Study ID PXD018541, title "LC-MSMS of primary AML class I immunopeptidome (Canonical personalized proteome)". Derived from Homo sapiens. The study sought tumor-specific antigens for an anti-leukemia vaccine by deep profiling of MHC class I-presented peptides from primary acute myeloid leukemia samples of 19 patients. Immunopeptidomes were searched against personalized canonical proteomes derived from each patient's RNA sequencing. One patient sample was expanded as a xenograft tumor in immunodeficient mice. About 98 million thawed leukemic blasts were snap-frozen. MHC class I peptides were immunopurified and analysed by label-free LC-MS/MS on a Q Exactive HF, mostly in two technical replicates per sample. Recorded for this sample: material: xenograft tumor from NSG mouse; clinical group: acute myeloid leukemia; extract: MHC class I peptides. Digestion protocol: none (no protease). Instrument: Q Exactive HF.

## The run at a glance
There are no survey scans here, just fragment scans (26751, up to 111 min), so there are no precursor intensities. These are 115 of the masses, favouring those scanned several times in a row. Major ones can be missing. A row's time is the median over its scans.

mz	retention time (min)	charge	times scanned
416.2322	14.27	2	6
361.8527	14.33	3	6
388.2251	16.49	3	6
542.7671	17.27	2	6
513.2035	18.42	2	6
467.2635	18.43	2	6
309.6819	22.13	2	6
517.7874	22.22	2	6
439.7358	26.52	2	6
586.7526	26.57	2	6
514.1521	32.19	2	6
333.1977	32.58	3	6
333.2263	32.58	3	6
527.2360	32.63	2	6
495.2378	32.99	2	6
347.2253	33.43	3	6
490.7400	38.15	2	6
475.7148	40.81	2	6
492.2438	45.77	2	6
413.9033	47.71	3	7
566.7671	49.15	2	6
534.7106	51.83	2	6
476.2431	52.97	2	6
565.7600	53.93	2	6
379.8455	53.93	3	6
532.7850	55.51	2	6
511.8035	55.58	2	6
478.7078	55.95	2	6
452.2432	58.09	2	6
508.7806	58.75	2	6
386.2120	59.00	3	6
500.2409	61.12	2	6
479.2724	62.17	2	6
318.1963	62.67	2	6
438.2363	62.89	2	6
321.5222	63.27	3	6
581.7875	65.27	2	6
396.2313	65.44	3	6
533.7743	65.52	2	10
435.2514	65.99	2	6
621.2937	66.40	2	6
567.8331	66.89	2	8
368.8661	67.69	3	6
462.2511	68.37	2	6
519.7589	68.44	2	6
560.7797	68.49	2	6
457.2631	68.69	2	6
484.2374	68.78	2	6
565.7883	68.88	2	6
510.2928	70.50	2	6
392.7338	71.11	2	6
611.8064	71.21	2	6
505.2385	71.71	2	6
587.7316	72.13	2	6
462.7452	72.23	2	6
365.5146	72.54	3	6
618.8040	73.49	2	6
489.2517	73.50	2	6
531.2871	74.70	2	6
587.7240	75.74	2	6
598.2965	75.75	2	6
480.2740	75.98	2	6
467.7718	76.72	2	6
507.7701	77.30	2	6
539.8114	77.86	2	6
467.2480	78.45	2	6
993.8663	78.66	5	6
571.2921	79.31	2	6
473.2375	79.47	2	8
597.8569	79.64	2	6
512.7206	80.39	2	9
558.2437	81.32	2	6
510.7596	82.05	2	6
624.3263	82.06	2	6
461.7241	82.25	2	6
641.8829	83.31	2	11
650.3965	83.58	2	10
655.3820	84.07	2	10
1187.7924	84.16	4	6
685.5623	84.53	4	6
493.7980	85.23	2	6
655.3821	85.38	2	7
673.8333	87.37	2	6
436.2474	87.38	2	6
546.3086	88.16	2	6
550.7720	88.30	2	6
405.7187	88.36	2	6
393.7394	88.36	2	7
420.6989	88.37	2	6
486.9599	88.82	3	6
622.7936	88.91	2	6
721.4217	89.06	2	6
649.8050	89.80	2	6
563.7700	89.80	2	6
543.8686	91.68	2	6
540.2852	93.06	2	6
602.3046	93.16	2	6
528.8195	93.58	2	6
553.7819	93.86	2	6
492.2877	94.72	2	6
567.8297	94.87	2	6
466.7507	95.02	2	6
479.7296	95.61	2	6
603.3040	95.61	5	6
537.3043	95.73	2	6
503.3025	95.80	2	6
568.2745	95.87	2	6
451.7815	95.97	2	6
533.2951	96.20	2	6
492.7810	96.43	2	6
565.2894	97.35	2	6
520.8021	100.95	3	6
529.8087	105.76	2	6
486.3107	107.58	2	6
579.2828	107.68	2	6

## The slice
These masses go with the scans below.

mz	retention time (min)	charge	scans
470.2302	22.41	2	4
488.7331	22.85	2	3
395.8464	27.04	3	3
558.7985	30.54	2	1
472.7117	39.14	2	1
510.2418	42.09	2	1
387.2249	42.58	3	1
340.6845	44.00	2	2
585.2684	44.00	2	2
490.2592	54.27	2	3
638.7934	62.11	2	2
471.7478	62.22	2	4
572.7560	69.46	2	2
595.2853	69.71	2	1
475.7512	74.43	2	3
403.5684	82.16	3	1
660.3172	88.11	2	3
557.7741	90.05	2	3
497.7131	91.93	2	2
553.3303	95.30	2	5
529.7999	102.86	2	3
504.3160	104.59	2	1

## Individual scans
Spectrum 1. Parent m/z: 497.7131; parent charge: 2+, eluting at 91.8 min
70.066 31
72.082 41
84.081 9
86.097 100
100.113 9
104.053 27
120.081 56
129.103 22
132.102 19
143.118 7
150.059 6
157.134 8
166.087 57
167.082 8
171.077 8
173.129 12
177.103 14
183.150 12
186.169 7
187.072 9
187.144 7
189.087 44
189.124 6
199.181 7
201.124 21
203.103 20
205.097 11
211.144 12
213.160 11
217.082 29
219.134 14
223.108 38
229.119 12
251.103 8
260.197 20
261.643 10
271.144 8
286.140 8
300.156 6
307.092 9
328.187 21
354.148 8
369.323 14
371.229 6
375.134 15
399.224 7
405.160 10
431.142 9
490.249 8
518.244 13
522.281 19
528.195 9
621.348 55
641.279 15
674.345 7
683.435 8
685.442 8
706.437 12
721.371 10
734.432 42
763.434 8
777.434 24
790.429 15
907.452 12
Assignment: ADEDPIMGF
Confidence: confident
Ions assigned: 70.07 imm P, 86.10 imm L/I, 104.05 imm M, 120.08 imm F, 166.09 y1, 187.07 b2, 205.10 y2-18, 223.11 y2, 354.15 y3, 431.14 b4, 528.20 b5, 641.28 b6

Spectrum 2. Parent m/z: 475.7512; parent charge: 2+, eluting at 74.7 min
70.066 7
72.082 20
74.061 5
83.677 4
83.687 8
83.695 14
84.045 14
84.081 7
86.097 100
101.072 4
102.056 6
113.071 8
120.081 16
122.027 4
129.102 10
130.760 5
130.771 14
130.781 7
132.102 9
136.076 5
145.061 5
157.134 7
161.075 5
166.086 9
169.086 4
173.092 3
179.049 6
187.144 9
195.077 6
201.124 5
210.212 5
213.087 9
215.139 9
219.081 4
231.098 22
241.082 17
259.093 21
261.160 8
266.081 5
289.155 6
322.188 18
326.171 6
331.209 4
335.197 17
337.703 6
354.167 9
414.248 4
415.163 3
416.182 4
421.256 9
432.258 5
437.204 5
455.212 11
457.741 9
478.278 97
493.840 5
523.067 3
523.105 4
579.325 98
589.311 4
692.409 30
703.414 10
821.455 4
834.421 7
Assignment: EELTGVRF
Confidence: confident
Ions assigned: 72.08 imm V, 74.06 imm T, 84.05 imm E-18, 86.10 imm L/I, 102.06 a1, 120.08 imm F, 166.09 y1, 187.14 LT-28 internal, 215.14 LT internal, 231.10 a2, 241.08 b2-18, 259.09 b2, 322.19 y2, 337.70 y6-18^2, 354.17 b3-18, 414.25 TGVR internal, 421.26 y3, 455.21 b4-18, 478.28 y4, 579.33 y5, 692.41 y6, 821.46 y7

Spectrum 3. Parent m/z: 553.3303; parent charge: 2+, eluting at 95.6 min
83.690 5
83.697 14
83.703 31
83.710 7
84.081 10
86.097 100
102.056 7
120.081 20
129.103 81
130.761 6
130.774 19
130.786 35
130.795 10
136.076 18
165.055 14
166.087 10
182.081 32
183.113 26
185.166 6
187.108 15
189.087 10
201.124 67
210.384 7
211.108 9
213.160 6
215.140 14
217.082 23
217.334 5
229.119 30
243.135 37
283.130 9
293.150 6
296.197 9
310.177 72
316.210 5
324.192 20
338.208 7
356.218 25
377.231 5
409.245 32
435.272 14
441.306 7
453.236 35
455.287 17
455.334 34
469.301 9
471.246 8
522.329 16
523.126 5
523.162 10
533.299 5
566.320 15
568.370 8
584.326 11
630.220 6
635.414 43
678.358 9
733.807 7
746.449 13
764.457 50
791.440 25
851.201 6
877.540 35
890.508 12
Assignment: EVIELIVKY
Confidence: confident
Ions assigned: 84.08 imm K-17, 86.10 imm L/I, 102.06 a1, 136.08 imm Y, 182.08 y1, 185.17 VI-28 internal, 201.12 a2, 211.11 b2-18, 213.16 VI internal, 215.14 IE-28 internal, 229.12 b2, 243.14 IE internal, 293.15 y2-17, 310.18 y2, 324.19 b3-18, 338.21 IEL-18 internal, 356.22 IEL internal, 409.25 y3, 453.24 b4-18, 455.29 VIEL internal, 469.30 IELI internal, 471.25 b4, 522.33 y4, 566.32 b5-18, 584.33 b5, 635.41 y5, 746.45 y6-18, 764.46 y6, 877.54 y7
Probably mixed in: SEVLQDLRF (2+, m/z 553.80): 166.09 y1, 217.08 b2, 435.27 y3, 678.36 y5, 791.44 y6, 890.51 y7

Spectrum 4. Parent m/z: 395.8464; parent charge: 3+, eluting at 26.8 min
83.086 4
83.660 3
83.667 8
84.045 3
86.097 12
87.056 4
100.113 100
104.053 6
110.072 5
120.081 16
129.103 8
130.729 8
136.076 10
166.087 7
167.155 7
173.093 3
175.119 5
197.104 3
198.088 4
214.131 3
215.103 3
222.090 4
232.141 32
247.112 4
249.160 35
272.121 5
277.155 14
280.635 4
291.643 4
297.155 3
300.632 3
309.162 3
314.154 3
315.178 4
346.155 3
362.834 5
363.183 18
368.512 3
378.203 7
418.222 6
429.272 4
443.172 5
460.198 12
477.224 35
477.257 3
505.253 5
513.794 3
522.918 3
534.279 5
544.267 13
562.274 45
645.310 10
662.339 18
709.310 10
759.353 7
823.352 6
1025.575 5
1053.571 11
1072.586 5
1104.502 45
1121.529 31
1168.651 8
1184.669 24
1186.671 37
Assignment: GRFGSGM(ox)NMGR
Confidence: confident
Ions assigned: 87.06 imm N, 104.05 imm M, 120.08 imm F, 175.12 y1, 197.10 b2-17, 214.13 b2, 232.14 y2, 346.16 y3-17, 363.18 y3, 418.22 b4, 460.20 y4-17, 477.22 y4, 477.26 a5, 505.25 b5, 534.28 a6, 544.27 b6-18, 562.27 b6, 645.31 b7-64, 709.31 b7, 759.35 b8-64, 823.35 b8

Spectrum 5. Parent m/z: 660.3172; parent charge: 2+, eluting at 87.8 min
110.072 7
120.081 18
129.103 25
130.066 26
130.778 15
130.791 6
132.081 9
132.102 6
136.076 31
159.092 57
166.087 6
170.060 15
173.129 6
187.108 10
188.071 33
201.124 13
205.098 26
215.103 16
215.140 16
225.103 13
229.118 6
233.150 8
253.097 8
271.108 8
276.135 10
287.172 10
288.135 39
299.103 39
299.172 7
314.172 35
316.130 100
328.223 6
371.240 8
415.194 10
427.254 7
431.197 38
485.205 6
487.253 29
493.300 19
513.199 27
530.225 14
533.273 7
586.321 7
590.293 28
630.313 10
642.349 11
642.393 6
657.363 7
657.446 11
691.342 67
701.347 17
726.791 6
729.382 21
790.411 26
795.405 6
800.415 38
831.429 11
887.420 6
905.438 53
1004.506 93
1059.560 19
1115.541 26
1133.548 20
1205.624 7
Assignment: WEVDVTGKEAW
Confidence: confident
Ions assigned: 159.09 imm W, 173.13 VT-28 internal, 187.11 VD-28 internal, 201.12 VT internal, 205.10 y1, 215.10 VD internal, 229.12 EV internal, 276.14 y2, 287.17 TGK internal, 288.14 a2, 314.17 VDV internal, 316.13 b2, 415.19 b3, 530.23 b4, 533.27 y4, 590.29 y5, 691.34 y6, 790.41 y7, 887.42 y8-18, 905.44 y8, 1004.51 y9, 1115.54 b10, 1133.55 y10

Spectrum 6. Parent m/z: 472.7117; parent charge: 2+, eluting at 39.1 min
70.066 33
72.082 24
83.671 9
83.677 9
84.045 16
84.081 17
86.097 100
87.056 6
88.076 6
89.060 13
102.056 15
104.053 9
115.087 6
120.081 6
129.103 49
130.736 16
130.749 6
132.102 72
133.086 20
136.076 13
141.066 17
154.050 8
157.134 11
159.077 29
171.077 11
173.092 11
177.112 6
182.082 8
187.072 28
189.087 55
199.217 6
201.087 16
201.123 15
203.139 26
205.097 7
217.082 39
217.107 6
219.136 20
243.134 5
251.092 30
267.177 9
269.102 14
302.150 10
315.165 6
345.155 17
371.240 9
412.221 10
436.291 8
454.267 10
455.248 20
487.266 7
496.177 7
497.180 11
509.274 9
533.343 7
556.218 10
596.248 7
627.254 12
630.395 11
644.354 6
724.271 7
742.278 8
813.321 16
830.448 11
Assignment: GEMEHSAAL
Confidence: probable
Ions assigned: 84.05 imm E-18, 86.10 imm L/I, 102.06 imm E, 104.05 imm M, 132.10 y1, 159.08 a2, 187.07 b2, 203.14 y2, 724.27 b7-18, 742.28 b7, 813.32 b8

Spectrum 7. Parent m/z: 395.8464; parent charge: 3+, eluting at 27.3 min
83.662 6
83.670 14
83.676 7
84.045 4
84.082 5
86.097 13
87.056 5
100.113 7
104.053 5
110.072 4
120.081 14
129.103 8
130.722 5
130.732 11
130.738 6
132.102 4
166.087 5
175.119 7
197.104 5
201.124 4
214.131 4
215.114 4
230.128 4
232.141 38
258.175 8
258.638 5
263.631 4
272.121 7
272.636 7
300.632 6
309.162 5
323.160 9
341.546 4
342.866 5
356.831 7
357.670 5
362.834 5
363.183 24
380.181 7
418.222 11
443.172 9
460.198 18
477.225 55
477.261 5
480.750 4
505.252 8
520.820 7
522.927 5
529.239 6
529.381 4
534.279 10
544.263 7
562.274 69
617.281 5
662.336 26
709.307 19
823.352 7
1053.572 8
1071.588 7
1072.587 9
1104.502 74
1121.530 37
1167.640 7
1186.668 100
The same precursor as scan 4. The peaks in common include that scan's b5, b6, b7, b8, y1, y2, y3 and y4.
Assignment: GRFGSGM(ox)NMGR
Confidence: confident
Ions assigned: 87.06 imm N, 104.05 imm M, 120.08 imm F, 175.12 y1, 197.10 b2-17, 214.13 b2, 215.11 y2-17, 232.14 y2, 272.64 b6-18^2, 363.18 y3, 418.22 b4, 460.20 y4-17, 477.23 y4, 477.26 a5, 505.25 b5, 534.28 a6, 544.26 b6-18, 562.27 b6, 617.28 y6-64, 709.31 b7, 823.35 b8

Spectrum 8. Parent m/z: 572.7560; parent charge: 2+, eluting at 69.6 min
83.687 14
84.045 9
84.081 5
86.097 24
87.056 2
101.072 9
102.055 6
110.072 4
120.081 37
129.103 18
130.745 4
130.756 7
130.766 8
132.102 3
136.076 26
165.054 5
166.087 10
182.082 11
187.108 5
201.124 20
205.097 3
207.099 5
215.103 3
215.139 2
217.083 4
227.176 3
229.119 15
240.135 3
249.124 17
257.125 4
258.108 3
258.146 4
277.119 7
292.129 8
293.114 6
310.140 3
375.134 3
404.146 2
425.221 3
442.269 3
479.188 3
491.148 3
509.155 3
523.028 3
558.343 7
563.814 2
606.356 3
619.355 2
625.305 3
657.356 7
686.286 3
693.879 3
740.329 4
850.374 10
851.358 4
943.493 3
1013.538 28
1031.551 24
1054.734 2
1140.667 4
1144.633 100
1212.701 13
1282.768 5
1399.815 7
Assignment: FEQDAEKMF
Confidence: probable
Ions assigned: 84.05 imm E-18, 84.08 imm K-17, 101.07 imm Q, 102.06 imm E, 120.08 imm F, 166.09 y1, 249.12 a2, 277.12 b2, 425.22 y3, 625.31 y5, 740.33 y6, 850.37 y7-18, 851.36 y7-17

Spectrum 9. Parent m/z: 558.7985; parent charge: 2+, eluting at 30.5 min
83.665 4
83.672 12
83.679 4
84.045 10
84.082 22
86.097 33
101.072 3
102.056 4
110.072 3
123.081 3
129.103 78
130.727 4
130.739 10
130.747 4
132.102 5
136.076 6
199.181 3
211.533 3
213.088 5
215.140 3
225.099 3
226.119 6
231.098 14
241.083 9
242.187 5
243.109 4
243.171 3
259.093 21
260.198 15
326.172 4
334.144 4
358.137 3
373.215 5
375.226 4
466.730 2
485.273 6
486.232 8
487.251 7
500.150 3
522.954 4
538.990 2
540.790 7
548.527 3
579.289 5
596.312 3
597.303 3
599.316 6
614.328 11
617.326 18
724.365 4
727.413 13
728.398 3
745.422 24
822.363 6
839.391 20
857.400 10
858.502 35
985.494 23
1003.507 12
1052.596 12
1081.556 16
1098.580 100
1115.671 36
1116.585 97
Assignment: EEIKNQDKL
Confidence: confident
Ions assigned: 84.05 imm E-18, 84.08 imm K-17, 86.10 imm L/I, 101.07 imm Q, 102.06 a1, 132.10 y1, 231.10 a2, 241.08 b2-18, 242.19 y2-18, 243.17 y2-17, 259.09 b2, 260.20 y2, 358.14 NQD internal, 373.22 y6^2, 375.23 y3, 485.27 y4-18, 486.23 KNQD internal, 596.31 b5-18, 599.32 y5-18, 617.33 y5, 724.37 b6-18, 727.41 y6-18, 728.40 y6-17, 745.42 y6, 839.39 b7-18, 857.40 b7, 858.50 y7, 985.49 b8, 1116.59 parent

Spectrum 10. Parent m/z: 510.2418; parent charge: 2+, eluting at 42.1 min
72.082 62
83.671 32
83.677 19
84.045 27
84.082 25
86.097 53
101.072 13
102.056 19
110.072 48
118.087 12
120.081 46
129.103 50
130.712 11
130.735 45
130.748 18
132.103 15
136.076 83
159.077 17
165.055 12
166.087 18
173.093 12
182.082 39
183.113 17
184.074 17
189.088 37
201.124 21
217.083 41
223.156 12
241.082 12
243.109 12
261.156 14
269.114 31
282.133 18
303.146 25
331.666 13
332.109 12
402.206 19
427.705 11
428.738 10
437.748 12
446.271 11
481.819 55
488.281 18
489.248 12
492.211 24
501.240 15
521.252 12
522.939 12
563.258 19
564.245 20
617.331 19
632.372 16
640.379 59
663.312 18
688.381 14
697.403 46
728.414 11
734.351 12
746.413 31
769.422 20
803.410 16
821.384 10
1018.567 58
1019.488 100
Assignment: SEDAKSVHF
Confidence: confident
Ions assigned: 72.08 imm V, 84.05 imm E-18, 84.08 imm K-17, 102.06 imm E, 110.07 imm H, 120.08 imm F, 166.09 y1, 189.09 a2, 217.08 b2, 303.15 y2, 332.11 b3, 427.71 b8^2, 489.25 y4, 501.24 parent-18^2, 688.38 y6, 803.41 y7, 1019.49 parent

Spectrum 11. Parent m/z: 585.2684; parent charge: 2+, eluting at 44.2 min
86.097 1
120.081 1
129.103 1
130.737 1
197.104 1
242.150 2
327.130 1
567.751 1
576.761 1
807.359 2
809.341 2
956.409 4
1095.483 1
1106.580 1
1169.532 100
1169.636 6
Assignment: GRFGSGMNMGR
Confidence: probable
Ions assigned: 120.08 imm F, 197.10 b2-17, 576.76 parent-17^2, 807.36 b8, 809.34 y8, 956.41 y9, 1095.48 y10-17, 1169.53 parent

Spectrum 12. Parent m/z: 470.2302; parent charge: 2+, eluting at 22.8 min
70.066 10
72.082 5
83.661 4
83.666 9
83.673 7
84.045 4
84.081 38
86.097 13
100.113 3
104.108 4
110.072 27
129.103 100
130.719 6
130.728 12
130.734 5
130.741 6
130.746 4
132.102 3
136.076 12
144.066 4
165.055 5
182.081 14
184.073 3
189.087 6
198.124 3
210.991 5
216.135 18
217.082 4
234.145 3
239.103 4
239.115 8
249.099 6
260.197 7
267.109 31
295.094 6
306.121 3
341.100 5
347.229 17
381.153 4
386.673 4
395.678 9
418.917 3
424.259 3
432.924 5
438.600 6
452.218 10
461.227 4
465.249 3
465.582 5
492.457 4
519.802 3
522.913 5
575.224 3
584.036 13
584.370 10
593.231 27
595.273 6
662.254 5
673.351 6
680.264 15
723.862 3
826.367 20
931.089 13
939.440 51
Assignment: HEGGPDSKL
Confidence: confident
Ions assigned: 70.07 imm P, 84.05 imm E-18, 84.08 imm K-17, 86.10 imm L/I, 110.07 imm H, 132.10 y1, 239.12 a2, 249.10 b2-18, 260.20 y2, 267.11 b2, 306.12 b3-18, 347.23 y3, 381.15 b4, 395.68 b8-18^2, 461.23 parent-18^2, 575.22 b6-18, 593.23 b6, 662.25 b7-18, 673.35 y7, 680.26 b7

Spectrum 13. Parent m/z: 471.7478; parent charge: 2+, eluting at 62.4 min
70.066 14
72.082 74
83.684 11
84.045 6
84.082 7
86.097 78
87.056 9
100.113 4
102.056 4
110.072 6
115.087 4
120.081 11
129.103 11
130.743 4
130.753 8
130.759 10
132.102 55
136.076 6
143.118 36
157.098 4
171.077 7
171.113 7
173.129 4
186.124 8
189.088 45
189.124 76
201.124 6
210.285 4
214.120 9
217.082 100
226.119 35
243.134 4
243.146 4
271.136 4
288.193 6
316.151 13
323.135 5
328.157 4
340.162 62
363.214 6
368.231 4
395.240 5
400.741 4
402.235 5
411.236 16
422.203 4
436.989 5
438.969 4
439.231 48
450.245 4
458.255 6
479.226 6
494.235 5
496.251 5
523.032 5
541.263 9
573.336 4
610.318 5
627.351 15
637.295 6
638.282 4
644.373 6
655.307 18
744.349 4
Assignment: SEVPQNVGL
Confidence: confident
Ions assigned: 70.07 imm P, 72.08 imm V, 84.05 imm E-18, 86.10 imm L/I, 87.06 imm N, 102.06 imm E, 129.10 VG-28 internal, 132.10 y1, 157.10 VG internal, 171.11 y2-18, 186.12 NV-28 internal, 189.09 a2, 189.12 y2, 214.12 NV internal, 217.08 b2, 226.12 PQ internal, 288.19 y3, 316.15 b3, 340.16 PQN internal, 402.24 y4, 439.23 VPQN internal, 496.25 PQNVG internal, 541.26 b5, 610.32 y6-17, 627.35 y6, 637.30 b6-18, 638.28 b6-17, 655.31 b6

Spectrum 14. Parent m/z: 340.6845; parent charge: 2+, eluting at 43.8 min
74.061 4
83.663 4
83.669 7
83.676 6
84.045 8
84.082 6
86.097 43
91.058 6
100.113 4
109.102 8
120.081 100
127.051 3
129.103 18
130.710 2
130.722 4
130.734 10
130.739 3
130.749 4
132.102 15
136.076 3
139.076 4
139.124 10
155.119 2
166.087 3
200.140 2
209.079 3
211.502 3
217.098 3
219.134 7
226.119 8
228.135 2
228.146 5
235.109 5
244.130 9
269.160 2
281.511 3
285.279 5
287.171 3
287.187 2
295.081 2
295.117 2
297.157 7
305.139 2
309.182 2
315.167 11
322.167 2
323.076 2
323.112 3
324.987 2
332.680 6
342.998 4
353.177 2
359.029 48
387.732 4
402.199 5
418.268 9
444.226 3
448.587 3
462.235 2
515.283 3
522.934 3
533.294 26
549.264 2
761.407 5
Assignment: unknown

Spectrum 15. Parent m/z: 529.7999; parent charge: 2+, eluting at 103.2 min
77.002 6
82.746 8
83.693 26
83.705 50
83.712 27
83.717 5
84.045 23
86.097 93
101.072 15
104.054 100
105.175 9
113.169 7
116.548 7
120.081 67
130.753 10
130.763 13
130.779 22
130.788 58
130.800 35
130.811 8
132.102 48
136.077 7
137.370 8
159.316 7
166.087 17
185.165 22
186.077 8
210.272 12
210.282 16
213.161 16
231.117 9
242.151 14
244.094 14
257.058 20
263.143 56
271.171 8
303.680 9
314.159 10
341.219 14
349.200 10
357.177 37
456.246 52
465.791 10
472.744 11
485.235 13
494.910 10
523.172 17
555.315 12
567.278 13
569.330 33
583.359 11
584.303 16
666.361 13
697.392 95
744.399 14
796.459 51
Assignment: VLQDIQVML
Confidence: confident
Ions assigned: 84.05 imm Q-17, 86.10 imm L/I, 101.07 imm Q, 104.05 imm M, 132.10 y1, 185.17 a2, 213.16 b2, 231.12 VM internal, 242.15 LQ internal, 244.09 QD internal, 263.14 y2, 341.22 b3, 357.18 LQD internal, 456.25 b4, 485.24 QDIQ internal, 569.33 b5, 697.39 b6, 796.46 b7

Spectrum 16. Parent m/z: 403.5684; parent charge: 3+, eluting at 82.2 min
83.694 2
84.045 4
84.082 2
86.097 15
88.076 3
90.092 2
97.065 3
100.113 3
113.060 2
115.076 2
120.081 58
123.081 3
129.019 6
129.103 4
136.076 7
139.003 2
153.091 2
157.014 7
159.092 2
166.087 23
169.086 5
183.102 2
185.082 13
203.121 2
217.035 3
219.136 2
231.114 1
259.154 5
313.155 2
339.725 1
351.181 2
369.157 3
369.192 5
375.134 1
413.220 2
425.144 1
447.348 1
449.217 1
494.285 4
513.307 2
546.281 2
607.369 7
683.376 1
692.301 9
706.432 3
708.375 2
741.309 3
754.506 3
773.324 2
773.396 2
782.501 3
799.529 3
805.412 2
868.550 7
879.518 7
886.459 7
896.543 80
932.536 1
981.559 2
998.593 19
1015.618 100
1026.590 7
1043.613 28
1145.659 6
Assignment: KRRELVNFF
Confidence: probable
Ions assigned: 84.05 imm E-18, 84.08 imm K-17, 86.10 imm L/I, 120.08 imm F, 166.09 y1, 313.16 y2, 513.31 b8-18^2, 754.51 a6, 782.50 b6, 868.55 a7, 879.52 b7-17, 896.54 b7, 1015.62 a8, 1026.59 b8-17, 1043.61 b8

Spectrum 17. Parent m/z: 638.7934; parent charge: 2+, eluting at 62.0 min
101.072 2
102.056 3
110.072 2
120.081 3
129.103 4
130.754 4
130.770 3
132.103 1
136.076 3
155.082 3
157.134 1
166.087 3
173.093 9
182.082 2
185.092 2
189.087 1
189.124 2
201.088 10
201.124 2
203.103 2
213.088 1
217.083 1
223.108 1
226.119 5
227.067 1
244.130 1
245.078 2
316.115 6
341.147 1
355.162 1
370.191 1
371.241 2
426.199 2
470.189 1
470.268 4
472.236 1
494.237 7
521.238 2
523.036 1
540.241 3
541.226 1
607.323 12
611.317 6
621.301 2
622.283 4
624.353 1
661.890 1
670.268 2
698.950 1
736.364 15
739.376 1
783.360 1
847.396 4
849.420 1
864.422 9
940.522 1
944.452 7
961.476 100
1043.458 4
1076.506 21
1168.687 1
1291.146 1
Assignment: AEDPQELRDGF
Confidence: confident
Ions assigned: 101.07 imm Q, 102.06 imm E, 120.08 imm F, 166.09 y1, 173.09 a2, 185.09 DP-28 internal, 201.09 b2, 213.09 DP internal, 217.08 ED-28 internal, 223.11 y2, 226.12 PQ internal, 227.07 ED-18 internal, 245.08 ED internal, 316.12 b3, 341.15 DPQ internal, 355.16 PQE internal, 470.19 EDPQ internal, 472.24 y8-18^2, 494.24 y4, 541.23 b5, 607.32 y5, 670.27 b6, 736.36 y6, 739.38 PQELRD internal, 783.36 b7, 847.40 y7-17, 864.42 y7, 944.45 y8-17, 961.48 y8, 1076.51 y9

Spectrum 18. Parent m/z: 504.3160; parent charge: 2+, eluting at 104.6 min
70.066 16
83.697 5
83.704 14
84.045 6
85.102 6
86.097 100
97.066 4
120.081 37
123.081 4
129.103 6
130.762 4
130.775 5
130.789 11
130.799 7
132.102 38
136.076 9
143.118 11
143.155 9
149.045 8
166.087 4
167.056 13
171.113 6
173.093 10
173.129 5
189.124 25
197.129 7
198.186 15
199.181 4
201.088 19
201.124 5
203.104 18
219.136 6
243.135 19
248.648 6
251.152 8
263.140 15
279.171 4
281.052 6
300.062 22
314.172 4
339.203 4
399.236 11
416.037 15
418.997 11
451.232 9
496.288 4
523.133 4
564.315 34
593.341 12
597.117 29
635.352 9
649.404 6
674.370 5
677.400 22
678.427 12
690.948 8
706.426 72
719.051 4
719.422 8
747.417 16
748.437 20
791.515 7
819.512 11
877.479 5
Assignment: REIPPLLGL
Confidence: confident
Ions assigned: 70.07 imm P, 84.05 imm E-18, 86.10 imm L/I, 132.10 y1, 171.11 y2-18, 189.12 y2, 248.65 b4^2, 399.24 b3, 496.29 b4, 593.34 b5, 678.43 a6, 706.43 b6, 791.52 a7, 819.51 b7

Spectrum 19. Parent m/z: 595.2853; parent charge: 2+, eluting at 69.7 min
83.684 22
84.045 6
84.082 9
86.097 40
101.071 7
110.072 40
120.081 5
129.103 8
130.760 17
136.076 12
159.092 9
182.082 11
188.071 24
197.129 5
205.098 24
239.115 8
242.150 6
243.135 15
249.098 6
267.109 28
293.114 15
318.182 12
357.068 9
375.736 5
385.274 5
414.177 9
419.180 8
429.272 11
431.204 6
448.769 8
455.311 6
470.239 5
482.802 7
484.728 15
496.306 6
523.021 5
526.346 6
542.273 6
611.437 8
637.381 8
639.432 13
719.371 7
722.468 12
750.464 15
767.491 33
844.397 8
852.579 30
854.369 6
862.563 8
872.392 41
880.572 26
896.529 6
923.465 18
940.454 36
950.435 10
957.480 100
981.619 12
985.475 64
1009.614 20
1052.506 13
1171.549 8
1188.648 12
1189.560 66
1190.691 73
Assignment: HEFKSNELW
Confidence: confident
Ions assigned: 84.05 imm E-18, 84.08 imm K-17, 86.10 imm L/I, 110.07 imm H, 120.08 imm F, 159.09 imm W, 205.10 y1, 239.12 a2, 249.10 b2-18, 267.11 b2, 318.18 y2, 414.18 b3, 484.73 b8-17^2, 542.27 b4, 844.40 a7, 872.39 b7, 923.47 y7, 957.48 a8, 985.48 b8, 1052.51 y8, 1189.56 parent
Probably mixed in: GRIKAIQLEY (2+, m/z 595.85): 182.08 y1, 455.31 b4, 526.35 b5, 639.43 b6, 767.49 b7, 880.57 b8, 1009.61 b9

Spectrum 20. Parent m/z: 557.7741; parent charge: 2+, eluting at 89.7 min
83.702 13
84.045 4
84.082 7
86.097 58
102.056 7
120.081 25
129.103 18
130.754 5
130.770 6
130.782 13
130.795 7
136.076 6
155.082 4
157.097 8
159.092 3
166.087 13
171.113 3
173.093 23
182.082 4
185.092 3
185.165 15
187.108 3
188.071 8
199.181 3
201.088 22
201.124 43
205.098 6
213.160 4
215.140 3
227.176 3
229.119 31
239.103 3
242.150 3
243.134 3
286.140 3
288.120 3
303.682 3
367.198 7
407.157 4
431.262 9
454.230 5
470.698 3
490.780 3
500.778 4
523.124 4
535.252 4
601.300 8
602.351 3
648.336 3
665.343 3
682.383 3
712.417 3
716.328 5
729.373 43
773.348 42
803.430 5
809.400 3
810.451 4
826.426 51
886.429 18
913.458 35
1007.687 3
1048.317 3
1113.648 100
Assignment: DLIGDFSKGY
Confidence: confident
Ions assigned: 84.08 imm K-17, 86.10 imm L/I, 120.08 imm F, 136.08 imm Y, 182.08 y1, 201.12 a2, 229.12 b2, 239.10 y2, 286.14 IGD internal, 367.20 y3, 407.16 GDFS internal, 454.23 y4, 601.30 y5, 716.33 y6, 773.35 y7, 886.43 y8

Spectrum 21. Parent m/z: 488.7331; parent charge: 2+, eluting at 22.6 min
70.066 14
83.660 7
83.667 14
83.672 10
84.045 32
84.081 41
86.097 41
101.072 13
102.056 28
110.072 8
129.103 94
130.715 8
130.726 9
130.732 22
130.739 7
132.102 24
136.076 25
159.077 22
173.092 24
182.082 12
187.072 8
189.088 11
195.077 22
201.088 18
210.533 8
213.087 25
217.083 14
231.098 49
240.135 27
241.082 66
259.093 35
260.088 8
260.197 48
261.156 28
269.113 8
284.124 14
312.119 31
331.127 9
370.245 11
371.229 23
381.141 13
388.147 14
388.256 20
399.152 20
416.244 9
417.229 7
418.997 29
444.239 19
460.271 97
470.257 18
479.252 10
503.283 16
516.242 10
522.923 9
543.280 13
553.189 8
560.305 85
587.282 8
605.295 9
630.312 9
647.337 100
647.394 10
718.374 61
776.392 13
Assignment: EEASGDQKL
Confidence: confident
Ions assigned: 84.05 imm E-18, 84.08 imm K-17, 86.10 imm L/I, 101.07 imm Q, 102.06 a1, 132.10 y1, 159.08 AS internal, 173.09 EA-28 internal, 201.09 EA internal, 231.10 a2, 241.08 b2-18, 259.09 b2, 260.09 SGD internal, 260.20 y2, 312.12 b3-18, 331.13 ASGD internal, 370.25 y3-18, 371.23 y3-17, 388.15 SGDQ internal, 388.26 y3, 399.15 b4-18, 503.28 y4, 543.28 y5-17, 560.31 y5, 630.31 y6-17, 647.34 y6, 718.37 y7

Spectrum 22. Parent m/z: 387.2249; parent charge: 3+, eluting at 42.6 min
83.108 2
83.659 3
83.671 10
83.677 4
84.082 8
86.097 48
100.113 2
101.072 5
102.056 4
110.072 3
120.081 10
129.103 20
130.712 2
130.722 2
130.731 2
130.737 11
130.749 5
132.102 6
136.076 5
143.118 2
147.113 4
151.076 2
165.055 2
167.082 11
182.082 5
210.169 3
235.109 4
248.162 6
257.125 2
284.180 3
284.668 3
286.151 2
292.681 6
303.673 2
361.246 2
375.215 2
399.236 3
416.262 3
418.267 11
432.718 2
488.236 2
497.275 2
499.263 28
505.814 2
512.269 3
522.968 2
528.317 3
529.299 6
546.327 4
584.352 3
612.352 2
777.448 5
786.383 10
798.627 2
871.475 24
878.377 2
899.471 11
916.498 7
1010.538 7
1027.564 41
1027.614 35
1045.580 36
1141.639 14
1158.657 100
Assignment: no reliable match

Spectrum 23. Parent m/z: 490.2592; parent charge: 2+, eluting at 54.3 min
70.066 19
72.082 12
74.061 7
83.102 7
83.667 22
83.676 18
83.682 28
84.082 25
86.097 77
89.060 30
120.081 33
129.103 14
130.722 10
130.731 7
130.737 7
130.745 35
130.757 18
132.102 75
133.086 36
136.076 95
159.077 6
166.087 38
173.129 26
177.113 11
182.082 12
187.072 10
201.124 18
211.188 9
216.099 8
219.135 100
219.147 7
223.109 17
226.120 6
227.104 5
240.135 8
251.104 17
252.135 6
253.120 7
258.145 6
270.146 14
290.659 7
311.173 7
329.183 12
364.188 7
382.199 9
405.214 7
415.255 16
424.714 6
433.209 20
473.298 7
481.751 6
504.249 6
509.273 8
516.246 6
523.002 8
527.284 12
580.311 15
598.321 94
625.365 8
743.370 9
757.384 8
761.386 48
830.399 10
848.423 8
Assignment: KEAPTAYSL
Confidence: confident
Ions assigned: 70.07 imm P, 74.06 imm T, 84.08 imm K-17, 86.10 imm L/I, 132.10 y1, 136.08 imm Y, 201.12 y2-18, 219.14 y2, 223.11 YS-28 internal, 240.14 b2-18, 251.10 YS internal, 252.14 APT-18 internal, 258.15 b2, 270.15 APT internal, 290.66 b6-18^2, 311.17 b3-18, 329.18 b3, 364.19 y3-18, 382.20 y3, 424.71 b8^2, 433.21 PTAY internal, 481.75 parent-17^2, 509.27 b5-18, 527.28 b5, 580.31 b6-18, 598.32 b6, 743.37 b7-18, 761.39 b7, 830.40 b8-18, 848.42 b8

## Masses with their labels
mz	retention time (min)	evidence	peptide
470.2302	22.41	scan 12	HEGGPDSKL
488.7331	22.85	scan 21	EEASGDQKL
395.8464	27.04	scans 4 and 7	GRFGSGM(ox)NMGR
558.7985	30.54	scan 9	EEIKNQDKL
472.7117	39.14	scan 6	GEMEHSAAL
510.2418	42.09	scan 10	SEDAKSVHF
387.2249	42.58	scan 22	unknown
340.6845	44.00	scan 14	unknown
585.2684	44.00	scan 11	GRFGSGMNMGR
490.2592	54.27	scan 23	KEAPTAYSL
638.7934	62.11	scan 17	AEDPQELRDGF
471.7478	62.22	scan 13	SEVPQNVGL
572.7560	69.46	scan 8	FEQDAEKMF
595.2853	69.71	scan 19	HEFKSNELW
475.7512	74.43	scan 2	EELTGVRF
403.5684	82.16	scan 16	KRRELVNFF
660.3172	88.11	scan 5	WEVDVTGKEAW
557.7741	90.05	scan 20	DLIGDFSKGY
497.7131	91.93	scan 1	ADEDPIMGF
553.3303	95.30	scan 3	EVIELIVKY
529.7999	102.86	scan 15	VLQDIQVML
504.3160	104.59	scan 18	REIPPLLGL